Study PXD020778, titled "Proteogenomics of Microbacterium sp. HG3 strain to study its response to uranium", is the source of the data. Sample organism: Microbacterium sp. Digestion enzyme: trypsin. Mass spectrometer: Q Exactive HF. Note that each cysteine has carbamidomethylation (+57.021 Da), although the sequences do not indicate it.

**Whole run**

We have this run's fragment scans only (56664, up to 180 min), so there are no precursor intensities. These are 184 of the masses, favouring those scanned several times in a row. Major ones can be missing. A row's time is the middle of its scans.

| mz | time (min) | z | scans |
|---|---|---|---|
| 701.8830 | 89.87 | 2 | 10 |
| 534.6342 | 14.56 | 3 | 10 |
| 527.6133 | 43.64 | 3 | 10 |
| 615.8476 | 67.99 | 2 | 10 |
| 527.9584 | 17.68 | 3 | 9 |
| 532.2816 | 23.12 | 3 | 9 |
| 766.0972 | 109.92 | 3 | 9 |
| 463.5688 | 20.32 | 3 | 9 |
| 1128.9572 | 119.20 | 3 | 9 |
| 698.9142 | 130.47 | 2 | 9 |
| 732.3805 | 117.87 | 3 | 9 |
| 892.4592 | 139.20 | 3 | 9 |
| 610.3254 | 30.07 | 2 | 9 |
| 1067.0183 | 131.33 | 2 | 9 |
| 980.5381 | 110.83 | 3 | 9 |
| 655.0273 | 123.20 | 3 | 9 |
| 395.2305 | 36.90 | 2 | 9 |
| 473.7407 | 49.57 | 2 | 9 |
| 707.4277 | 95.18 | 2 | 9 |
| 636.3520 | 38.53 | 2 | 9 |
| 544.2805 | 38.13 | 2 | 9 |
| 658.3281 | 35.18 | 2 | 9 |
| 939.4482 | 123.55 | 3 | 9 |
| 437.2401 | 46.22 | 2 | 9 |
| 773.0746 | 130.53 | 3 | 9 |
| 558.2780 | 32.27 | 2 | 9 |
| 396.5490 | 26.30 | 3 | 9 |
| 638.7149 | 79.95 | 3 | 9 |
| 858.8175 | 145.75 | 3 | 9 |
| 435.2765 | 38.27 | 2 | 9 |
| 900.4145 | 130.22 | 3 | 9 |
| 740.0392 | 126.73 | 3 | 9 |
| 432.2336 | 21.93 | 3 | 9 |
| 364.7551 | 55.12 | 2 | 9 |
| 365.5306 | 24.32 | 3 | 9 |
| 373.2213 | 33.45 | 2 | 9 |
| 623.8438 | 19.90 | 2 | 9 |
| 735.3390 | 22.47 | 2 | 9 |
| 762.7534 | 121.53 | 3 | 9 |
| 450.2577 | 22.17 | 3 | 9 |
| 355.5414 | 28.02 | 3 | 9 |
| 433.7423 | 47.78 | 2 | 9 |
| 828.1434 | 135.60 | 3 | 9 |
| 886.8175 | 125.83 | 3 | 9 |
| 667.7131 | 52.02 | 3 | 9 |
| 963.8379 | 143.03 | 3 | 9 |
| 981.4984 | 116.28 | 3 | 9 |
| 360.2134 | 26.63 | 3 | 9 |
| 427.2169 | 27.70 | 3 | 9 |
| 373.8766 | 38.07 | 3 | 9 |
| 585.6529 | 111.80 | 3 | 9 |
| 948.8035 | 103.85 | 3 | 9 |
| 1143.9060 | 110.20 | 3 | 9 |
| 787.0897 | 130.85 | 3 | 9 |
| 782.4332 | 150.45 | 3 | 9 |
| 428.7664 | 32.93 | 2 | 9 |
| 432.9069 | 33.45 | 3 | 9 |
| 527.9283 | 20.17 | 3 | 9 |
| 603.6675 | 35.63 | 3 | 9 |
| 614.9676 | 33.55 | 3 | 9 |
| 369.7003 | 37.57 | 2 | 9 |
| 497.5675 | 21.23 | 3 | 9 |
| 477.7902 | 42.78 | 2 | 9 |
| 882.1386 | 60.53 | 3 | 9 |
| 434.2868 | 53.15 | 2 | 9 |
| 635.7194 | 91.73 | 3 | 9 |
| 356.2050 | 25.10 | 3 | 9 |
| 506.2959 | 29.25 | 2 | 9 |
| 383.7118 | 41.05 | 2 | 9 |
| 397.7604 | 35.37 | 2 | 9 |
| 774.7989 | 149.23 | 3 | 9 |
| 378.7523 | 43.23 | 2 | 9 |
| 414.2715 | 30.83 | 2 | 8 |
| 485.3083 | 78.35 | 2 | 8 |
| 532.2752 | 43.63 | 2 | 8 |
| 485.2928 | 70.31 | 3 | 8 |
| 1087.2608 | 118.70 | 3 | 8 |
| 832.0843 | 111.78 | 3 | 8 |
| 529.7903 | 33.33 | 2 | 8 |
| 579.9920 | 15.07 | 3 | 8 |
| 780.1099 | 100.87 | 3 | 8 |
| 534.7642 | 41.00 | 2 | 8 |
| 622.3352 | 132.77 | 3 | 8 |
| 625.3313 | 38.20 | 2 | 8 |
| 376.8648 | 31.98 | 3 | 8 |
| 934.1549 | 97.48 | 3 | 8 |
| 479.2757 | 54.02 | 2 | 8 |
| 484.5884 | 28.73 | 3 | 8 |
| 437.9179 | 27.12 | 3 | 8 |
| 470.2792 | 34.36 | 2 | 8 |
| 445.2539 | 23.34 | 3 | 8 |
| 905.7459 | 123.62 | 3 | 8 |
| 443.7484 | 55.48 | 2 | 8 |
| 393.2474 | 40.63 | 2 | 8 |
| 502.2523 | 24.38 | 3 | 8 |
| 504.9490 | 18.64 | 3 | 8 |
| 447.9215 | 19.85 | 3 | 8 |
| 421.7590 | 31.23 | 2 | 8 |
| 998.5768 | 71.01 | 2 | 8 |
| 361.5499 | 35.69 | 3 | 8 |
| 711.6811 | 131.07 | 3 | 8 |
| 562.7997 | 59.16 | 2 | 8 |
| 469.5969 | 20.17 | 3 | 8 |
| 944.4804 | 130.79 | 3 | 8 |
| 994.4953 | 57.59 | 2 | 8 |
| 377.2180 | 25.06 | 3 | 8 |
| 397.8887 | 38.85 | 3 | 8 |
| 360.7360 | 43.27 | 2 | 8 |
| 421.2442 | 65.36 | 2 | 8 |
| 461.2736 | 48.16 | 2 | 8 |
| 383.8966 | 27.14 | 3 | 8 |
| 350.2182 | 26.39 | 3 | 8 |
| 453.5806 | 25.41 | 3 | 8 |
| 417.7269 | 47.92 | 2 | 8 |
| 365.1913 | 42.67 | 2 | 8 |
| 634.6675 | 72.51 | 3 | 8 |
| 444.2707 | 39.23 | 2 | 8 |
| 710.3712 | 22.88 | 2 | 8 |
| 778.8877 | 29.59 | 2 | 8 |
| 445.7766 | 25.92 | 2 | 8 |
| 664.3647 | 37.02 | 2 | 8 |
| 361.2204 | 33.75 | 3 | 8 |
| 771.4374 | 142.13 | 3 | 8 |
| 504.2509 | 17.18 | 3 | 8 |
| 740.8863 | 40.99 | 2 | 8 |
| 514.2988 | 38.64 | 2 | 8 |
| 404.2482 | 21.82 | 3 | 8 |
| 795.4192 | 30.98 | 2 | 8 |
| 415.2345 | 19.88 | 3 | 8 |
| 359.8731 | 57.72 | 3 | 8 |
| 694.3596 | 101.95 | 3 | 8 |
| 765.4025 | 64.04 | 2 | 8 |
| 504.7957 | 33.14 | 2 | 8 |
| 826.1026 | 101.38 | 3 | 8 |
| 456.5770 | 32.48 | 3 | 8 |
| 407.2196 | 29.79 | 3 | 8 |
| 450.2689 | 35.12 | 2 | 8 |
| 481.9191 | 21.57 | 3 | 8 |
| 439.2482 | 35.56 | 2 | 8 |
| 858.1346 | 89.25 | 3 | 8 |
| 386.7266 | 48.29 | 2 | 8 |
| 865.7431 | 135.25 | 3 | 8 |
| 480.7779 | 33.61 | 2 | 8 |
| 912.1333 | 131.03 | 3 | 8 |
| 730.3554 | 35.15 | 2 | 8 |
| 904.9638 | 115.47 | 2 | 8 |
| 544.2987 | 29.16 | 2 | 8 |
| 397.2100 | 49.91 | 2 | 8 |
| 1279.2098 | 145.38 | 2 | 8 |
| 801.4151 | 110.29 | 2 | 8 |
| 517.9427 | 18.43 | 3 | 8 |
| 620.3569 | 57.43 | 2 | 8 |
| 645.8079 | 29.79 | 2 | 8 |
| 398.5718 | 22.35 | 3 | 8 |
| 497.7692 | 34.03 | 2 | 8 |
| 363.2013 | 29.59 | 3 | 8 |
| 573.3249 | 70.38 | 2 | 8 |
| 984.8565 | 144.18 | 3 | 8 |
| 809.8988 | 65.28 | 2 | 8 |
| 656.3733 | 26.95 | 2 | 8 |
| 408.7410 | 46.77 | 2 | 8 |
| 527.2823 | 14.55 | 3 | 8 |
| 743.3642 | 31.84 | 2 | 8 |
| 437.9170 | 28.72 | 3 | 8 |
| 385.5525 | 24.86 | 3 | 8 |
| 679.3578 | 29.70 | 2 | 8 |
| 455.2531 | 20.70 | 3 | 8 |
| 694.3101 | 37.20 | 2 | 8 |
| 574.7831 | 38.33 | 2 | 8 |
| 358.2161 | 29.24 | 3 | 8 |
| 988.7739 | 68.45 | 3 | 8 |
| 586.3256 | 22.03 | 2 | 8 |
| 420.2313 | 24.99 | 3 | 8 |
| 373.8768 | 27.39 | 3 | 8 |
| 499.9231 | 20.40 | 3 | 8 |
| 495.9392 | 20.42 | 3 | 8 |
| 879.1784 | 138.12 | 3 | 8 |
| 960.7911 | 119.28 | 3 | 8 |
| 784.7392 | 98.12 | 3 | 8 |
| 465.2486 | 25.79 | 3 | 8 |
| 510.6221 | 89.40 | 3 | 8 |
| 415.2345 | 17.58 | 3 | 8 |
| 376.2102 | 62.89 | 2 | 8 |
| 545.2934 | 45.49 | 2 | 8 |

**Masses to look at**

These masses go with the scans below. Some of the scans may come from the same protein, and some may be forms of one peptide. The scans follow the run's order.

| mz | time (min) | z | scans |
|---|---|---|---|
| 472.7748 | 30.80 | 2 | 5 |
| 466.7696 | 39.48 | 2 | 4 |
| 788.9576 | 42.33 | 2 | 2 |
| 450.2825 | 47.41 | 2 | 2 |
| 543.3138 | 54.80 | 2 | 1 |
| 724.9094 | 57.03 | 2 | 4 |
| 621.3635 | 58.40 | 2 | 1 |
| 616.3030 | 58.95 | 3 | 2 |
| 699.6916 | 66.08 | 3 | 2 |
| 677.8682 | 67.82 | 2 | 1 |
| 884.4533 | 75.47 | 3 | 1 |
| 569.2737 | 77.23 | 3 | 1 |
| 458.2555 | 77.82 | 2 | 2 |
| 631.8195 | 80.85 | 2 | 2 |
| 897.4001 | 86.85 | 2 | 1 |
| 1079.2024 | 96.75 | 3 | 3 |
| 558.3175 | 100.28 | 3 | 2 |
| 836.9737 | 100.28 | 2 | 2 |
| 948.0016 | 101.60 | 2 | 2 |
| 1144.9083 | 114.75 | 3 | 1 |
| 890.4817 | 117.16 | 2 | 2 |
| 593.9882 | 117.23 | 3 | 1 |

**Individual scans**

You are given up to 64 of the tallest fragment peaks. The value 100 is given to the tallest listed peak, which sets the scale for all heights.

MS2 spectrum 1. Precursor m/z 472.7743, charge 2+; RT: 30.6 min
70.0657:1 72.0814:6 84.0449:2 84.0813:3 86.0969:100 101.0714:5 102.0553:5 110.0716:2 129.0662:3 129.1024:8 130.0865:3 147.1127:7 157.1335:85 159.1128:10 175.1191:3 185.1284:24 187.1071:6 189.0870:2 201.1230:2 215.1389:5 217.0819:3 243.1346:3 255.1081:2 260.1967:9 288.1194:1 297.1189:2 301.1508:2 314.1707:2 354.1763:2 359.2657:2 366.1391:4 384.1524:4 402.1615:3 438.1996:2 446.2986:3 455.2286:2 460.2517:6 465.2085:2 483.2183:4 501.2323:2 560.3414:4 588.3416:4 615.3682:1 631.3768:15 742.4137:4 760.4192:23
Fragment annotation:
72.0814	V immonium
84.0449	E-H2O immonium
84.0813	K-NH3 immonium
86.0969	L/I immonium
102.0553	E immonium
129.1024	y1-H2O
130.0865	y1-NH3
147.1127	y1
157.1335	a2
159.1128	SV-CO internal
185.1284	b2
187.1071	SV internal
215.1389	y4-NH3++
243.1346	LE internal
260.1967	y2
301.1508	NSV internal
314.1707	b3
359.2657	y3
402.1615	EANS internal
446.2986	y4
560.3414	y5
631.3768	y6
742.4137	y7-H2O
760.4192	y7
Matches:
1) ALEANSVLK [high]

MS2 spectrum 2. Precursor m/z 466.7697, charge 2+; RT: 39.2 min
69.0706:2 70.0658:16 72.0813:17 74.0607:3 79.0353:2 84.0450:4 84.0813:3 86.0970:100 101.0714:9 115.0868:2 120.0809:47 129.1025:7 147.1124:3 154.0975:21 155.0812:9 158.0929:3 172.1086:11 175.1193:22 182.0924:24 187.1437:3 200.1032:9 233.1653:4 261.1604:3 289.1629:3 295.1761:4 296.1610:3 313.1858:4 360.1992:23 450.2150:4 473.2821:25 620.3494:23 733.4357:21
Fragment annotation:
84.0450	Q-NH3 immonium
86.0970	L/I immonium
101.0714	a1
120.0809	F immonium
158.0929	y1-NH3
172.1086	a2
175.1193	y1
182.0924	b2-H2O
200.1032	b2
233.1653	LF-CO internal
261.1604	LF internal
289.1629	y2
295.1761	b3-H2O
296.1610	b3-NH3
313.1858	b3
360.1992	y3
473.2821	y4
620.3494	y5
733.4357	y6
Matches:
1) QALFIANR [high]

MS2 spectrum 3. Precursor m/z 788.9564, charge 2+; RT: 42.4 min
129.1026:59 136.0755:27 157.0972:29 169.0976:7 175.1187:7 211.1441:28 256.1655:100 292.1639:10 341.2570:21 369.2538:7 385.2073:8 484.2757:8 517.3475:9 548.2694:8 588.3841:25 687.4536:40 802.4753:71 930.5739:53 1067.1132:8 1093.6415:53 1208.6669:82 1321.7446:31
Fragment annotation:
129.1026	a2
136.0755	Y immonium
157.0972	b2
256.1655	b3
292.1639	YK internal
341.2570	a4
369.2538	b4
385.2073	GVID internal
484.2757	b5
517.3475	y4
588.3841	y5
687.4536	y6
802.4753	y7
930.5739	y8
1093.6415	y9
1208.6669	y10
1321.7446	y11
Matches:
1) VGVIDYKDVATLRK [high]

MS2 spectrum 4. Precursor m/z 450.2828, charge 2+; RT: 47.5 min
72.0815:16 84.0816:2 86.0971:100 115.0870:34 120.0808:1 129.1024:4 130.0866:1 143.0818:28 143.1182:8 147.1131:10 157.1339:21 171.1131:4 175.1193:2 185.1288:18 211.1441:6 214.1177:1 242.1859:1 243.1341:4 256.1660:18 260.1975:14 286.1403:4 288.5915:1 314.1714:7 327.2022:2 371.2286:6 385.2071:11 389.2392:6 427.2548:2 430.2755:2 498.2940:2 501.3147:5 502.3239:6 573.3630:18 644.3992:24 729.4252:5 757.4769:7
Fragment annotation:
84.0816	K-NH3 immonium
86.0971	L/I immonium
115.0870	a2
129.1024	y1-H2O
130.0866	y1-NH3
143.0818	b2
147.1131	y1
157.1339	AL-CO internal
185.1288	AL internal
242.1859	y2-H2O
243.1341	IE internal
256.1660	b3
260.1975	y2
314.1714	AIE internal
327.2022	b4
371.2286	y3-H2O
385.2071	AAIE internal
389.2392	y3
427.2548	AIEI internal
502.3239	y4
573.3630	y5
644.3992	y6
757.4769	y7
Matches:
1) AALAAIEIK [high]

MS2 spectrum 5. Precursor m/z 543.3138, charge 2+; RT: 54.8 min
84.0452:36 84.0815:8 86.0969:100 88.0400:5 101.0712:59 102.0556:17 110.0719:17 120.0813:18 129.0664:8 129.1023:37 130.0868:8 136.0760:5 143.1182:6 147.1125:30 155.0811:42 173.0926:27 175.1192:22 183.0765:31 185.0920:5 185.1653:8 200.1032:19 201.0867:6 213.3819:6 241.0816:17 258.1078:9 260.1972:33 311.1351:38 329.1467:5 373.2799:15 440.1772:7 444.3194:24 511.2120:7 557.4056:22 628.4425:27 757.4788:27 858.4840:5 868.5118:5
Fragment annotation:
84.0452	E-H2O immonium
84.0815	K-NH3 immonium
86.0969	L/I immonium
101.0712	a1
102.0556	E immonium
129.1023	y1-H2O
130.0868	y1-NH3
147.1125	y1
173.0926	AE-CO internal
183.0765	b2-NH3
200.1032	b2
201.0867	AE internal
260.1972	y2
311.1351	b3-H2O
329.1467	b3
373.2799	y3
440.1772	b4-H2O
444.3194	y4
511.2120	b5-H2O
557.4056	y5
628.4425	y6
757.4788	y7
868.5118	y8-H2O
Matches:
1) QAEEALAILK [high]

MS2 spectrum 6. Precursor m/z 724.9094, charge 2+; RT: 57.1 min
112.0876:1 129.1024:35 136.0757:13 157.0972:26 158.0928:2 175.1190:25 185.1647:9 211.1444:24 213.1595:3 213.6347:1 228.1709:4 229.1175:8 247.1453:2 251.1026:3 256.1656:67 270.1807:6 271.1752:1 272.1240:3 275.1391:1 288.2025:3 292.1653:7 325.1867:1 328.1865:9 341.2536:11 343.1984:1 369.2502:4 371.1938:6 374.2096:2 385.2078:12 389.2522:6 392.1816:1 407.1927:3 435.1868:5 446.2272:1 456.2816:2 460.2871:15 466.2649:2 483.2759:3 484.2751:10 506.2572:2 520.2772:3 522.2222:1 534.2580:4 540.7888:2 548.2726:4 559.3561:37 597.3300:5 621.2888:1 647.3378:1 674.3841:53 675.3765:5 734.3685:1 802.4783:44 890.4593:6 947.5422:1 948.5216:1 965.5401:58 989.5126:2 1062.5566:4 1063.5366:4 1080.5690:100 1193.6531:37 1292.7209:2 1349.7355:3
Relative to scan 3, the neutral mass is about 128.09 Da lighter. The peaks in common include scan 3's b2, b3, b4 and b5. Shifted by that mass: scan 3's y4 to 389.2522 (y3 here), y5 to 460.2871 (y4 here), y6 to 559.3561 (y5 here), y7 to 674.3841 (y6 here), y8 to 802.4783 (y7 here).
Fragment annotation:
112.0876	R-NH3 immonium
129.1024	a2
136.0757	Y immonium
157.0972	b2
158.0928	y1-NH3
175.1190	y1
185.1647	VI-CO internal
213.1595	VI internal
228.1709	a3
229.1175	ID internal
256.1656	b3
270.1807	GVI internal
271.1752	y2-NH3
288.2025	y2
292.1653	YK internal
328.1865	VID internal
341.2536	a4
343.1984	KDV internal
369.2502	b4
385.2078	GVID internal
389.2522	y3
392.1816	IDY internal
407.1927	DYK internal
456.2816	a5
460.2871	y4
466.2649	b5-H2O
483.2759	y8++
484.2751	b5
506.2572	YKDV internal
520.2772	IDYK internal
522.2222	DYKD internal
540.7888	y9++
559.3561	y5
597.3300	y10++
647.3378	b6
674.3841	y6
675.3765	y12++
802.4783	y7
890.4593	b8
948.5216	y8-NH3
965.5401	y8
1062.5566	y9-H2O
1063.5366	y9-NH3
1080.5690	y9
1193.6531	y10
1292.7209	y11
1349.7355	y12
Matches:
1) VGVIDYKDVATLR [high]

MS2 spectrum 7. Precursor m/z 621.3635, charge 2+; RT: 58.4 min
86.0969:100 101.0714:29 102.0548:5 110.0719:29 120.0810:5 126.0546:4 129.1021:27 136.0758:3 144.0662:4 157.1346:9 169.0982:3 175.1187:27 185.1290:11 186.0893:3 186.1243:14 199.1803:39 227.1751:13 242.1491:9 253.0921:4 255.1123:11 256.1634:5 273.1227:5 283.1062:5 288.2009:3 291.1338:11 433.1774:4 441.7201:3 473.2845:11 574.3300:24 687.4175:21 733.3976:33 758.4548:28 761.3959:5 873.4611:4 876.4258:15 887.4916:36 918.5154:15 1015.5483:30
Fragment annotation:
86.0969	L/I immonium
101.0714	Q immonium
102.0548	E immonium
157.1346	AL-CO internal
175.1187	y1
185.1290	AL internal
199.1803	a2
227.1751	b2
242.1491	LQ internal
288.2009	y2
473.2845	y4
574.3300	y5
687.4175	y6
758.4548	y7
887.4916	y8
1015.5483	y9
Matches:
1) ILQEALTNALR [low]
2) ILQEALTNAIR [low]
The I/L forms fit the peaks equally well.

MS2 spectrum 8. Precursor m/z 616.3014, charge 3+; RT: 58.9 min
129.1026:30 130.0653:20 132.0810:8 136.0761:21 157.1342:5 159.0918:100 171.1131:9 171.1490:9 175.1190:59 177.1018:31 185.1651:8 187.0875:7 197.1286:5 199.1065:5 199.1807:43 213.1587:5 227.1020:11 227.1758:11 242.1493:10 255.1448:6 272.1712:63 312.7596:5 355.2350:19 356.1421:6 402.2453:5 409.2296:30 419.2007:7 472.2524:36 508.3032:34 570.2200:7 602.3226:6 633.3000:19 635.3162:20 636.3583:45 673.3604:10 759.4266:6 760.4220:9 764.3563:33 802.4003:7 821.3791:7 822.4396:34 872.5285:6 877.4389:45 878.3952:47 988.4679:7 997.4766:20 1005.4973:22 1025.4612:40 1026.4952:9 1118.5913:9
Fragment annotation:
159.0918	W immonium
175.1190	y1
255.1448	y2-NH3
272.1712	y2
409.2296	y3
419.2007	b3
508.3032	y4
633.3000	b5
636.3583	y5
821.3791	b7
822.4396	y6
878.3952	b8
997.4766	a9
1025.4612	b9
Matches:
1) RFDVDSTGFWQVHPR [fairly high]

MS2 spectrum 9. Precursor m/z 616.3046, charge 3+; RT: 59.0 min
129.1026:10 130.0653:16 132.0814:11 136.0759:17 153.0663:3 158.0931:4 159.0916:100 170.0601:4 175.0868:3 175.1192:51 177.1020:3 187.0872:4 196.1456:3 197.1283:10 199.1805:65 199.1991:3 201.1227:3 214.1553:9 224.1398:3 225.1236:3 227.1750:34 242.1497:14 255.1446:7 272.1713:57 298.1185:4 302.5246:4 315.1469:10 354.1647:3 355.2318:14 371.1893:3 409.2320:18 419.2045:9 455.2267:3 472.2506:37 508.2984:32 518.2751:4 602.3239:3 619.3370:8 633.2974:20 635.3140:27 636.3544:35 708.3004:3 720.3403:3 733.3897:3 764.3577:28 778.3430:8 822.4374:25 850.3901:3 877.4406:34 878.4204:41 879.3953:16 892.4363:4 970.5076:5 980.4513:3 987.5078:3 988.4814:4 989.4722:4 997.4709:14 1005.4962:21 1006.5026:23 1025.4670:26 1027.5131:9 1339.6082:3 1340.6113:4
Same precursor as scan 8 and at about the same time. Shared peaks include that scan's b5, b9, y1, y2, y3, y4, y5 and y6.
Fragment annotation:
158.0931	y1-NH3
159.0916	W immonium
175.1192	y1
255.1446	y2-NH3
272.1713	y2
315.1469	WQ internal
409.2320	y3
419.2045	b3
508.2984	y4
518.2751	b4
619.3370	y5-NH3
633.2974	b5
636.3544	y5
720.3403	b6
822.4374	y6
997.4709	a9
1025.4670	b9
1339.6082	b11
1340.6113	b11 isotope
Matches:
1) RFDVDSTGFWQVHPR [high]

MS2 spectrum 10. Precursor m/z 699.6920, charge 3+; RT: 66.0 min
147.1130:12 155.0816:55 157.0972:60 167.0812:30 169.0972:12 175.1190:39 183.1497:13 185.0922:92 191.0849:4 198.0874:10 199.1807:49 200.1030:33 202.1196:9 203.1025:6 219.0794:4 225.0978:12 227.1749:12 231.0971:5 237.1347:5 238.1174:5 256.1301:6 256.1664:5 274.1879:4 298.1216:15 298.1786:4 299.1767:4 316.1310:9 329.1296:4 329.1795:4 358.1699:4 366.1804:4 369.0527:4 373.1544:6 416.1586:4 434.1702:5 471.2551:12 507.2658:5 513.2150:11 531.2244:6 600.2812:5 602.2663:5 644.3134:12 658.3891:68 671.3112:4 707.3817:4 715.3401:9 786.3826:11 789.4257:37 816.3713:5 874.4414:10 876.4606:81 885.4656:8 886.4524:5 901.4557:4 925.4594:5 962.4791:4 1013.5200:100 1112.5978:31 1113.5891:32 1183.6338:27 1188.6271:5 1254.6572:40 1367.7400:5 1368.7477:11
Fragment annotation:
157.0972	PS-CO internal
167.0812	PS-H2O internal
169.0972	AP internal
175.1190	y1
185.0922	PS internal
191.0849	SM-CO internal
200.1030	b3
219.0794	SM internal
225.0978	HS internal
237.1347	VH internal
238.1174	APS-H2O internal
256.1301	APS internal
256.1664	AIA internal
274.1879	y2
298.1216	PSM-H2O internal
316.1310	PSM internal
329.1795	GSAI internal
366.1804	b5-H2O
373.1544	PSMG internal
507.2658	y9++
531.2244	PSMGSA internal
658.3891	y6
789.4257	y7
876.4606	y8
1013.5200	y9
1112.5978	y10
1183.6338	y11
1254.6572	y12
1367.7400	y13
Matches:
1) GAAPSMGSAIAAVHSMPTSVVR [high]

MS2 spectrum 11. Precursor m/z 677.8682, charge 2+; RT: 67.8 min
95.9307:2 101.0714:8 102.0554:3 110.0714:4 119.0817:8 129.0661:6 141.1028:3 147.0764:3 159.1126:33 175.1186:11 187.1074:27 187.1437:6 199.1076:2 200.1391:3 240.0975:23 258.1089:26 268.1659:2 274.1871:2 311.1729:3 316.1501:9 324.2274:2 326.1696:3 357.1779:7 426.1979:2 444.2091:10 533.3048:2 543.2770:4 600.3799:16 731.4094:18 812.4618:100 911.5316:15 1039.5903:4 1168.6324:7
Fragment annotation:
101.0714	Q immonium
102.0554	E immonium
129.0661	AG internal
159.1126	a2
175.1186	y1
187.1074	b2
240.0975	EQ-H2O internal
258.1089	EQ internal
316.1501	b3
326.1696	PDL internal
357.1779	VEQ internal
426.1979	b4-H2O
444.2091	b4
543.2770	b5
600.3799	y6
812.4618	y8
911.5316	y9
1039.5903	y10
1168.6324	y11
Matches:
1) SVEQVPDLLAGAR [high]

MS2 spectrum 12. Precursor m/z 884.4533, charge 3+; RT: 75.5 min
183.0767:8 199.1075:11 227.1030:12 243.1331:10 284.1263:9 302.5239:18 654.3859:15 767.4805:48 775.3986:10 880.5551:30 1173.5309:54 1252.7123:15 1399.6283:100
Fragment annotation:
199.1075	PE-CO internal
227.1030	PE internal
243.1331	IE internal
654.3859	b6
767.4805	b7
775.3986	y6
880.5551	b8
1173.5309	y10
1252.7123	b12
1399.6283	y12
Matches:
1) LREAIALIEATAPEPGEDQELTER [fairly high]

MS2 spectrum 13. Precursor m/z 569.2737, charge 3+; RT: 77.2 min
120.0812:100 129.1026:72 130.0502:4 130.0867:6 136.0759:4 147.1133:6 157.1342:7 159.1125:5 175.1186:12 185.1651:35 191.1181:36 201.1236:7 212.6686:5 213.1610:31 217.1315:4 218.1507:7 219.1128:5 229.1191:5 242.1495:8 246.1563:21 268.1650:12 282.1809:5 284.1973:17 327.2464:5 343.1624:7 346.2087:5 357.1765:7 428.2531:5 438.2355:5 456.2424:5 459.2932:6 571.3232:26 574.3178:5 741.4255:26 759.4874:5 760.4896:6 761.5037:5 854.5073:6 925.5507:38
Fragment annotation: nothing assigned
Matches: no peptide assigned

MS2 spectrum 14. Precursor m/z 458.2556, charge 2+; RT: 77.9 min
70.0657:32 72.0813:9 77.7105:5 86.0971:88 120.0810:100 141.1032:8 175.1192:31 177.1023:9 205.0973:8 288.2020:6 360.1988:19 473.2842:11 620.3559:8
Compared with scan 2, the neutral mass is about 17.03 Da lighter. Recurring here: scan 2's y1, y3, y4 and y5.
Fragment annotation:
86.0971	L/I immonium
120.0810	F immonium
175.1192	y1
360.1988	y3
473.2842	y4
620.3559	y5
Matches:
1) [-17.0265]-QALFIANR [high]

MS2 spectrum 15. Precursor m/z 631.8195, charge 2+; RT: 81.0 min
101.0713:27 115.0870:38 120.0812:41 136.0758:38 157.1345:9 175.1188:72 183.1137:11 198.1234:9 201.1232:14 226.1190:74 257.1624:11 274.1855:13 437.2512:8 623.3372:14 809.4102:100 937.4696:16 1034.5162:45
Fragment annotation:
101.0713	Q immonium
136.0758	Y immonium
175.1188	y1
198.1234	PQ-CO internal
201.1232	a2
226.1190	PQ internal
257.1624	y2-NH3
274.1855	y2
623.3372	y4
809.4102	y5
937.4696	y6
1034.5162	y7
Matches:
1) IDPQWYWVR [medium]
2) LDPQWYWVR [very low]
The I/L forms fit the peaks equally well.

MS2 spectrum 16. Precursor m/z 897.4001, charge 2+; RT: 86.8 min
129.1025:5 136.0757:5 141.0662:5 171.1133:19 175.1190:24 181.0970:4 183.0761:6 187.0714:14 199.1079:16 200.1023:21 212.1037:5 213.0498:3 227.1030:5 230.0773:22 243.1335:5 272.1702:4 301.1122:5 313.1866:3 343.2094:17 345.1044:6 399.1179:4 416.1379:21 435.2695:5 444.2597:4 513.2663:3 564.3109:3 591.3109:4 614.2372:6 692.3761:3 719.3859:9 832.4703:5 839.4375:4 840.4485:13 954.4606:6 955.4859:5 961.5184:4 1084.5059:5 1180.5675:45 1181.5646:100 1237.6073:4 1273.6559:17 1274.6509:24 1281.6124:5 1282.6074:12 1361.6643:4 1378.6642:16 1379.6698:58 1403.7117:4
Fragment annotation:
175.1190	y1
187.0714	b2
301.1122	b3
345.1044	DND internal
399.1179	b4-NH3
416.1379	b4
435.2695	y3
564.3109	y4
614.2372	b6
692.3761	y5
839.4375	y6
954.4606	y7
1180.5675	y9
1281.6124	y10
1378.6642	y11
Matches:
1) ADNDPTPEDFQEFLR [high]

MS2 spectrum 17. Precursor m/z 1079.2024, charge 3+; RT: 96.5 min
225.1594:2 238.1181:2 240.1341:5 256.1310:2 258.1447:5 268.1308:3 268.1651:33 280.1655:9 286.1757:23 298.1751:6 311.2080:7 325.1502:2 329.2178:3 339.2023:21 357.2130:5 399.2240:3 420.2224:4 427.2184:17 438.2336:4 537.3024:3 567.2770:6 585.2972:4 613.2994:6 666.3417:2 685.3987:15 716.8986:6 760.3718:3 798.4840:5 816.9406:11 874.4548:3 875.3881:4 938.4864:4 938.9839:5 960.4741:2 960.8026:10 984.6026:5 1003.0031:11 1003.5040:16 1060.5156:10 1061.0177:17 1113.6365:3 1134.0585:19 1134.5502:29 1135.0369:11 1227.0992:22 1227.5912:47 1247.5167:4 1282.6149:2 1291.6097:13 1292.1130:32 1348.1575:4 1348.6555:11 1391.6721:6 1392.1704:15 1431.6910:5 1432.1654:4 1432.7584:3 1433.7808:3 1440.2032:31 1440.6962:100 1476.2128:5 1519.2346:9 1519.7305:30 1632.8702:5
Fragment annotation:
238.1181	SAP-H2O internal
240.1341	PAA internal
256.1310	SAP internal
258.1447	VSA internal
268.1651	b3-H2O
280.1655	PSL-H2O internal
286.1757	b3
298.1751	PSL internal
329.2178	a4
339.2023	b4-H2O
357.2130	b4
427.2184	PSLE internal
613.2994	PSLEW internal
685.3987	y7
716.8986	y13++
760.3718	PSLEWF internal
798.4840	y8
816.9406	y15++
874.4548	y16++
938.4864	y17++
938.9839	y17++ isotope
984.6026	y10
1003.0031	y18++
1003.5040	y18++ isotope
1060.5156	y19++
1061.0177	y19++ isotope
1113.6365	y11
1134.0585	y20++
1134.5502	y20++ isotope
1227.0992	y21++
1227.5912	y21++ isotope
1282.6149	y22-H2O++
1291.6097	y22++
1292.1130	y22++ isotope
1348.1575	y23++
1348.6555	y23++ isotope
1391.6721	y24++
1392.1704	y24++ isotope
1431.6910	y25-NH3++
1440.2032	y25++
1440.6962	y25++ isotope
1519.2346	y27++
1519.7305	y27++ isotope
1632.8702	y15
Matches:
1) VVSAPSLEWFDEQDAEYRESVLPAAVTAR [high]

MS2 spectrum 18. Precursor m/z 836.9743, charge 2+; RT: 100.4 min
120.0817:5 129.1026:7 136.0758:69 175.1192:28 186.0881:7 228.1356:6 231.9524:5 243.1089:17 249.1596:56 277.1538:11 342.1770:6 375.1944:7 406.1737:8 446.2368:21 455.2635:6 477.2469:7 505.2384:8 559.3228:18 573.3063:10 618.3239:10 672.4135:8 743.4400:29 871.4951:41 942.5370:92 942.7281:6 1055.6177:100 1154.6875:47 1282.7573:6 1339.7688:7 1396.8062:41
Fragment annotation:
136.0758	Y immonium
175.1192	y1
186.0881	GQ internal
228.1356	QV internal
243.1089	GGQ internal
249.1596	a2
277.1538	b2
342.1770	GGQV internal
375.1944	y3
406.1737	YGGQ internal
446.2368	y4
559.3228	y5
618.3239	b6
672.4135	y6
743.4400	y7
871.4951	y8
942.5370	y9
1055.6177	y10
1154.6875	y11
1282.7573	y12
1339.7688	y13
1396.8062	y14
Matches:
1) IYGGQVLAQALLAAER [high]

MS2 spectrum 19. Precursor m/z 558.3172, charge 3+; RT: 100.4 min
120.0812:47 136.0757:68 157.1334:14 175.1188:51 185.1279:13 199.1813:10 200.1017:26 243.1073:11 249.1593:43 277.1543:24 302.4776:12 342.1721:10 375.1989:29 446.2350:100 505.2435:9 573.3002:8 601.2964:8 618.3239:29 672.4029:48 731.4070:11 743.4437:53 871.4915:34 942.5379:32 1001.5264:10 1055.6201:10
The same neutral mass as scan 18, in a different charge state and at about the same time. The peaks in common include that scan's y1, y3, y4, y6, y7, y8, y9 and y10.
Fragment annotation:
136.0757	Y immonium
157.1334	LA-CO internal
175.1188	y1
185.1279	LA internal
200.1017	AQ internal
243.1073	GGQ internal
249.1593	a2
277.1543	b2
375.1989	y3
446.2350	y4
601.2964	b6-NH3
618.3239	b6
672.4029	y6
731.4070	b7
743.4437	y7
871.4915	y8
942.5379	y9
1055.6201	y10
Matches:
1) IYGGQVLAQALLAAER [high]

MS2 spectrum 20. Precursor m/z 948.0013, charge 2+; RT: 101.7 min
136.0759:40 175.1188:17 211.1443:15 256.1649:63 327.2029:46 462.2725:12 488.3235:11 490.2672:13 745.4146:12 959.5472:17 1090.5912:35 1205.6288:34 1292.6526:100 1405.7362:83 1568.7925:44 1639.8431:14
Fragment annotation:
136.0759	Y immonium
175.1188	y1
256.1649	b3
327.2029	b4
462.2725	a5
488.3235	y4
490.2672	b5
745.4146	y6
959.5472	y8
1090.5912	y9
1205.6288	y10
1292.6526	y11
1405.7362	y12
1568.7925	y13
1639.8431	y14
Matches:
1) AALAYLSDMTIQESILR [high]

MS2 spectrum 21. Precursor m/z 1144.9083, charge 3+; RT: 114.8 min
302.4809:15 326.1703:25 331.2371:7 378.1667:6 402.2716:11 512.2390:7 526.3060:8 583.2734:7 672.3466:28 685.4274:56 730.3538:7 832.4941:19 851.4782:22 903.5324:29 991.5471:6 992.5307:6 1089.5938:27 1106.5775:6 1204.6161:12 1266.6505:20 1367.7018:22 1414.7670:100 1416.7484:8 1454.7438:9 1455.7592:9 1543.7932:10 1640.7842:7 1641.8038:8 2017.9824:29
Fragment annotation: nothing assigned
Matches: no peptide assigned

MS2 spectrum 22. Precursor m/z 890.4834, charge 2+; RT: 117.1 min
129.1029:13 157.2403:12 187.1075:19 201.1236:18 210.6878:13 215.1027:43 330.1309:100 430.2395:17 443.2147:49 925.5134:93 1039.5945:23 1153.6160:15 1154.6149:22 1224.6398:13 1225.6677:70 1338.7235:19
Fragment annotation:
187.1075	a2
215.1027	b2
330.1309	b3
430.2395	y4
443.2147	b4
925.5134	y9
1153.6160	y11
1154.6149	y11 isotope
1224.6398	y12
Matches:
1) DVDLLADIPLAVDGTPR [fairly high]

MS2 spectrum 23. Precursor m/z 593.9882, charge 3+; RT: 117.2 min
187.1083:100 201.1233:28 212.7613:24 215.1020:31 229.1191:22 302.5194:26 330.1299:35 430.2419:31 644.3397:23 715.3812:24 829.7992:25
The same neutral mass as scan 22, at another charge and at about the same time. The peaks in common include that scan's b2, b3 and y4.
Fragment annotation:
187.1083	a2
201.1233	DL-CO internal
215.1020	b2
229.1191	DL internal
330.1299	b3
430.2419	y4
644.3397	y6
715.3812	y7
Matches:
1) DVDLLADIPLAVDGTPR [fairly high]

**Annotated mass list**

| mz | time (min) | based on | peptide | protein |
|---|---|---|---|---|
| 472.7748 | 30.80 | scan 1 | ALEANSVLK | Iron-siderophore ABC transporter substrate-binding protein (A0AAJ6APB2) |
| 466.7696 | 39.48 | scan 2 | QALFIANR | Zinc-dependent metalloprotease (A0AAJ5SHG7) |
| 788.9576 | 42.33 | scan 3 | VGVIDYKDVATLRK | rpsR |
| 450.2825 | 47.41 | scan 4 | AALAAIEIK | - |
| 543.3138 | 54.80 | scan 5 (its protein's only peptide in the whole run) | QAEEALAILK | rplV (rests on one peptide) |
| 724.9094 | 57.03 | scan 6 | VGVIDYKDVATLR | rpsR |
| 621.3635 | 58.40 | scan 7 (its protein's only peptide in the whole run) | ILQEALTNALR (I or L uncertain) | histidine kinase (A0A147F094) (rests on one peptide) |
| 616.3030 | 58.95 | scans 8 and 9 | RFDVDSTGFWQVHPR | - |
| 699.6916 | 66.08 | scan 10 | GAAPSMGSAIAAVHSMPTSVVR | - |
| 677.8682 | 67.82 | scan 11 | SVEQVPDLLAGAR | - |
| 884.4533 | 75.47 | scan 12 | LREAIALIEATAPEPGEDQELTER | - |
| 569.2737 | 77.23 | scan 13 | no label | - |
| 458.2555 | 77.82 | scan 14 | [-17.0265]-QALFIANR | Zinc-dependent metalloprotease (A0AAJ5SHG7) |
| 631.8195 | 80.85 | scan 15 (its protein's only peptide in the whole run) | IDPQWYWVR (I or L uncertain) | O-antigen ligase family protein (A0AAJ5SLD3) (rests on one peptide) |
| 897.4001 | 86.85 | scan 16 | ADNDPTPEDFQEFLR | Zinc-dependent metalloprotease (A0AAJ5SHG7) |
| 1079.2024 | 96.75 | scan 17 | VVSAPSLEWFDEQDAEYRESVLPAAVTAR | - |
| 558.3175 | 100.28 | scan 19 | IYGGQVLAQALLAAER | Acyl-CoA thioesterase 2 (A0AAD3X4U4) |
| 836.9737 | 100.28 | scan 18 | IYGGQVLAQALLAAER | Acyl-CoA thioesterase 2 (A0AAD3X4U4) |
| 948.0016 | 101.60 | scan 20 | AALAYLSDMTIQESILR | Acyl-CoA thioesterase 2 (A0AAD3X4U4) |
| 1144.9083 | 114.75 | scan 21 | no label | - |
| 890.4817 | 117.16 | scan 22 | DVDLLADIPLAVDGTPR | - |
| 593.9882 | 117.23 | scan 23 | DVDLLADIPLAVDGTPR | - |

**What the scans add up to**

- Scans 2, 14 and 16: 2 peptides of Zinc-dependent metalloprotease (PWF71_10885, A0AAJ5SHG7, Microbacterium maritypicum). These scans cover residues 2-16 and 71-78 of its 469 residues.
- Scans 3 and 6: 2 peptides of 30S ribosomal protein S18 (rpsR, A0ACD4B6I2, Microbacterium maritypicum). These scans cover residues 27-40 of its 84 residues.
- Scans 18, 19 and 20: 2 peptides of Acyl-CoA thioesterase 2 (F6W70_07915, A0AAD3X4U4, Microbacterium maritypicum). These scans cover residues 44-59 and 204-220 of its 296 residues.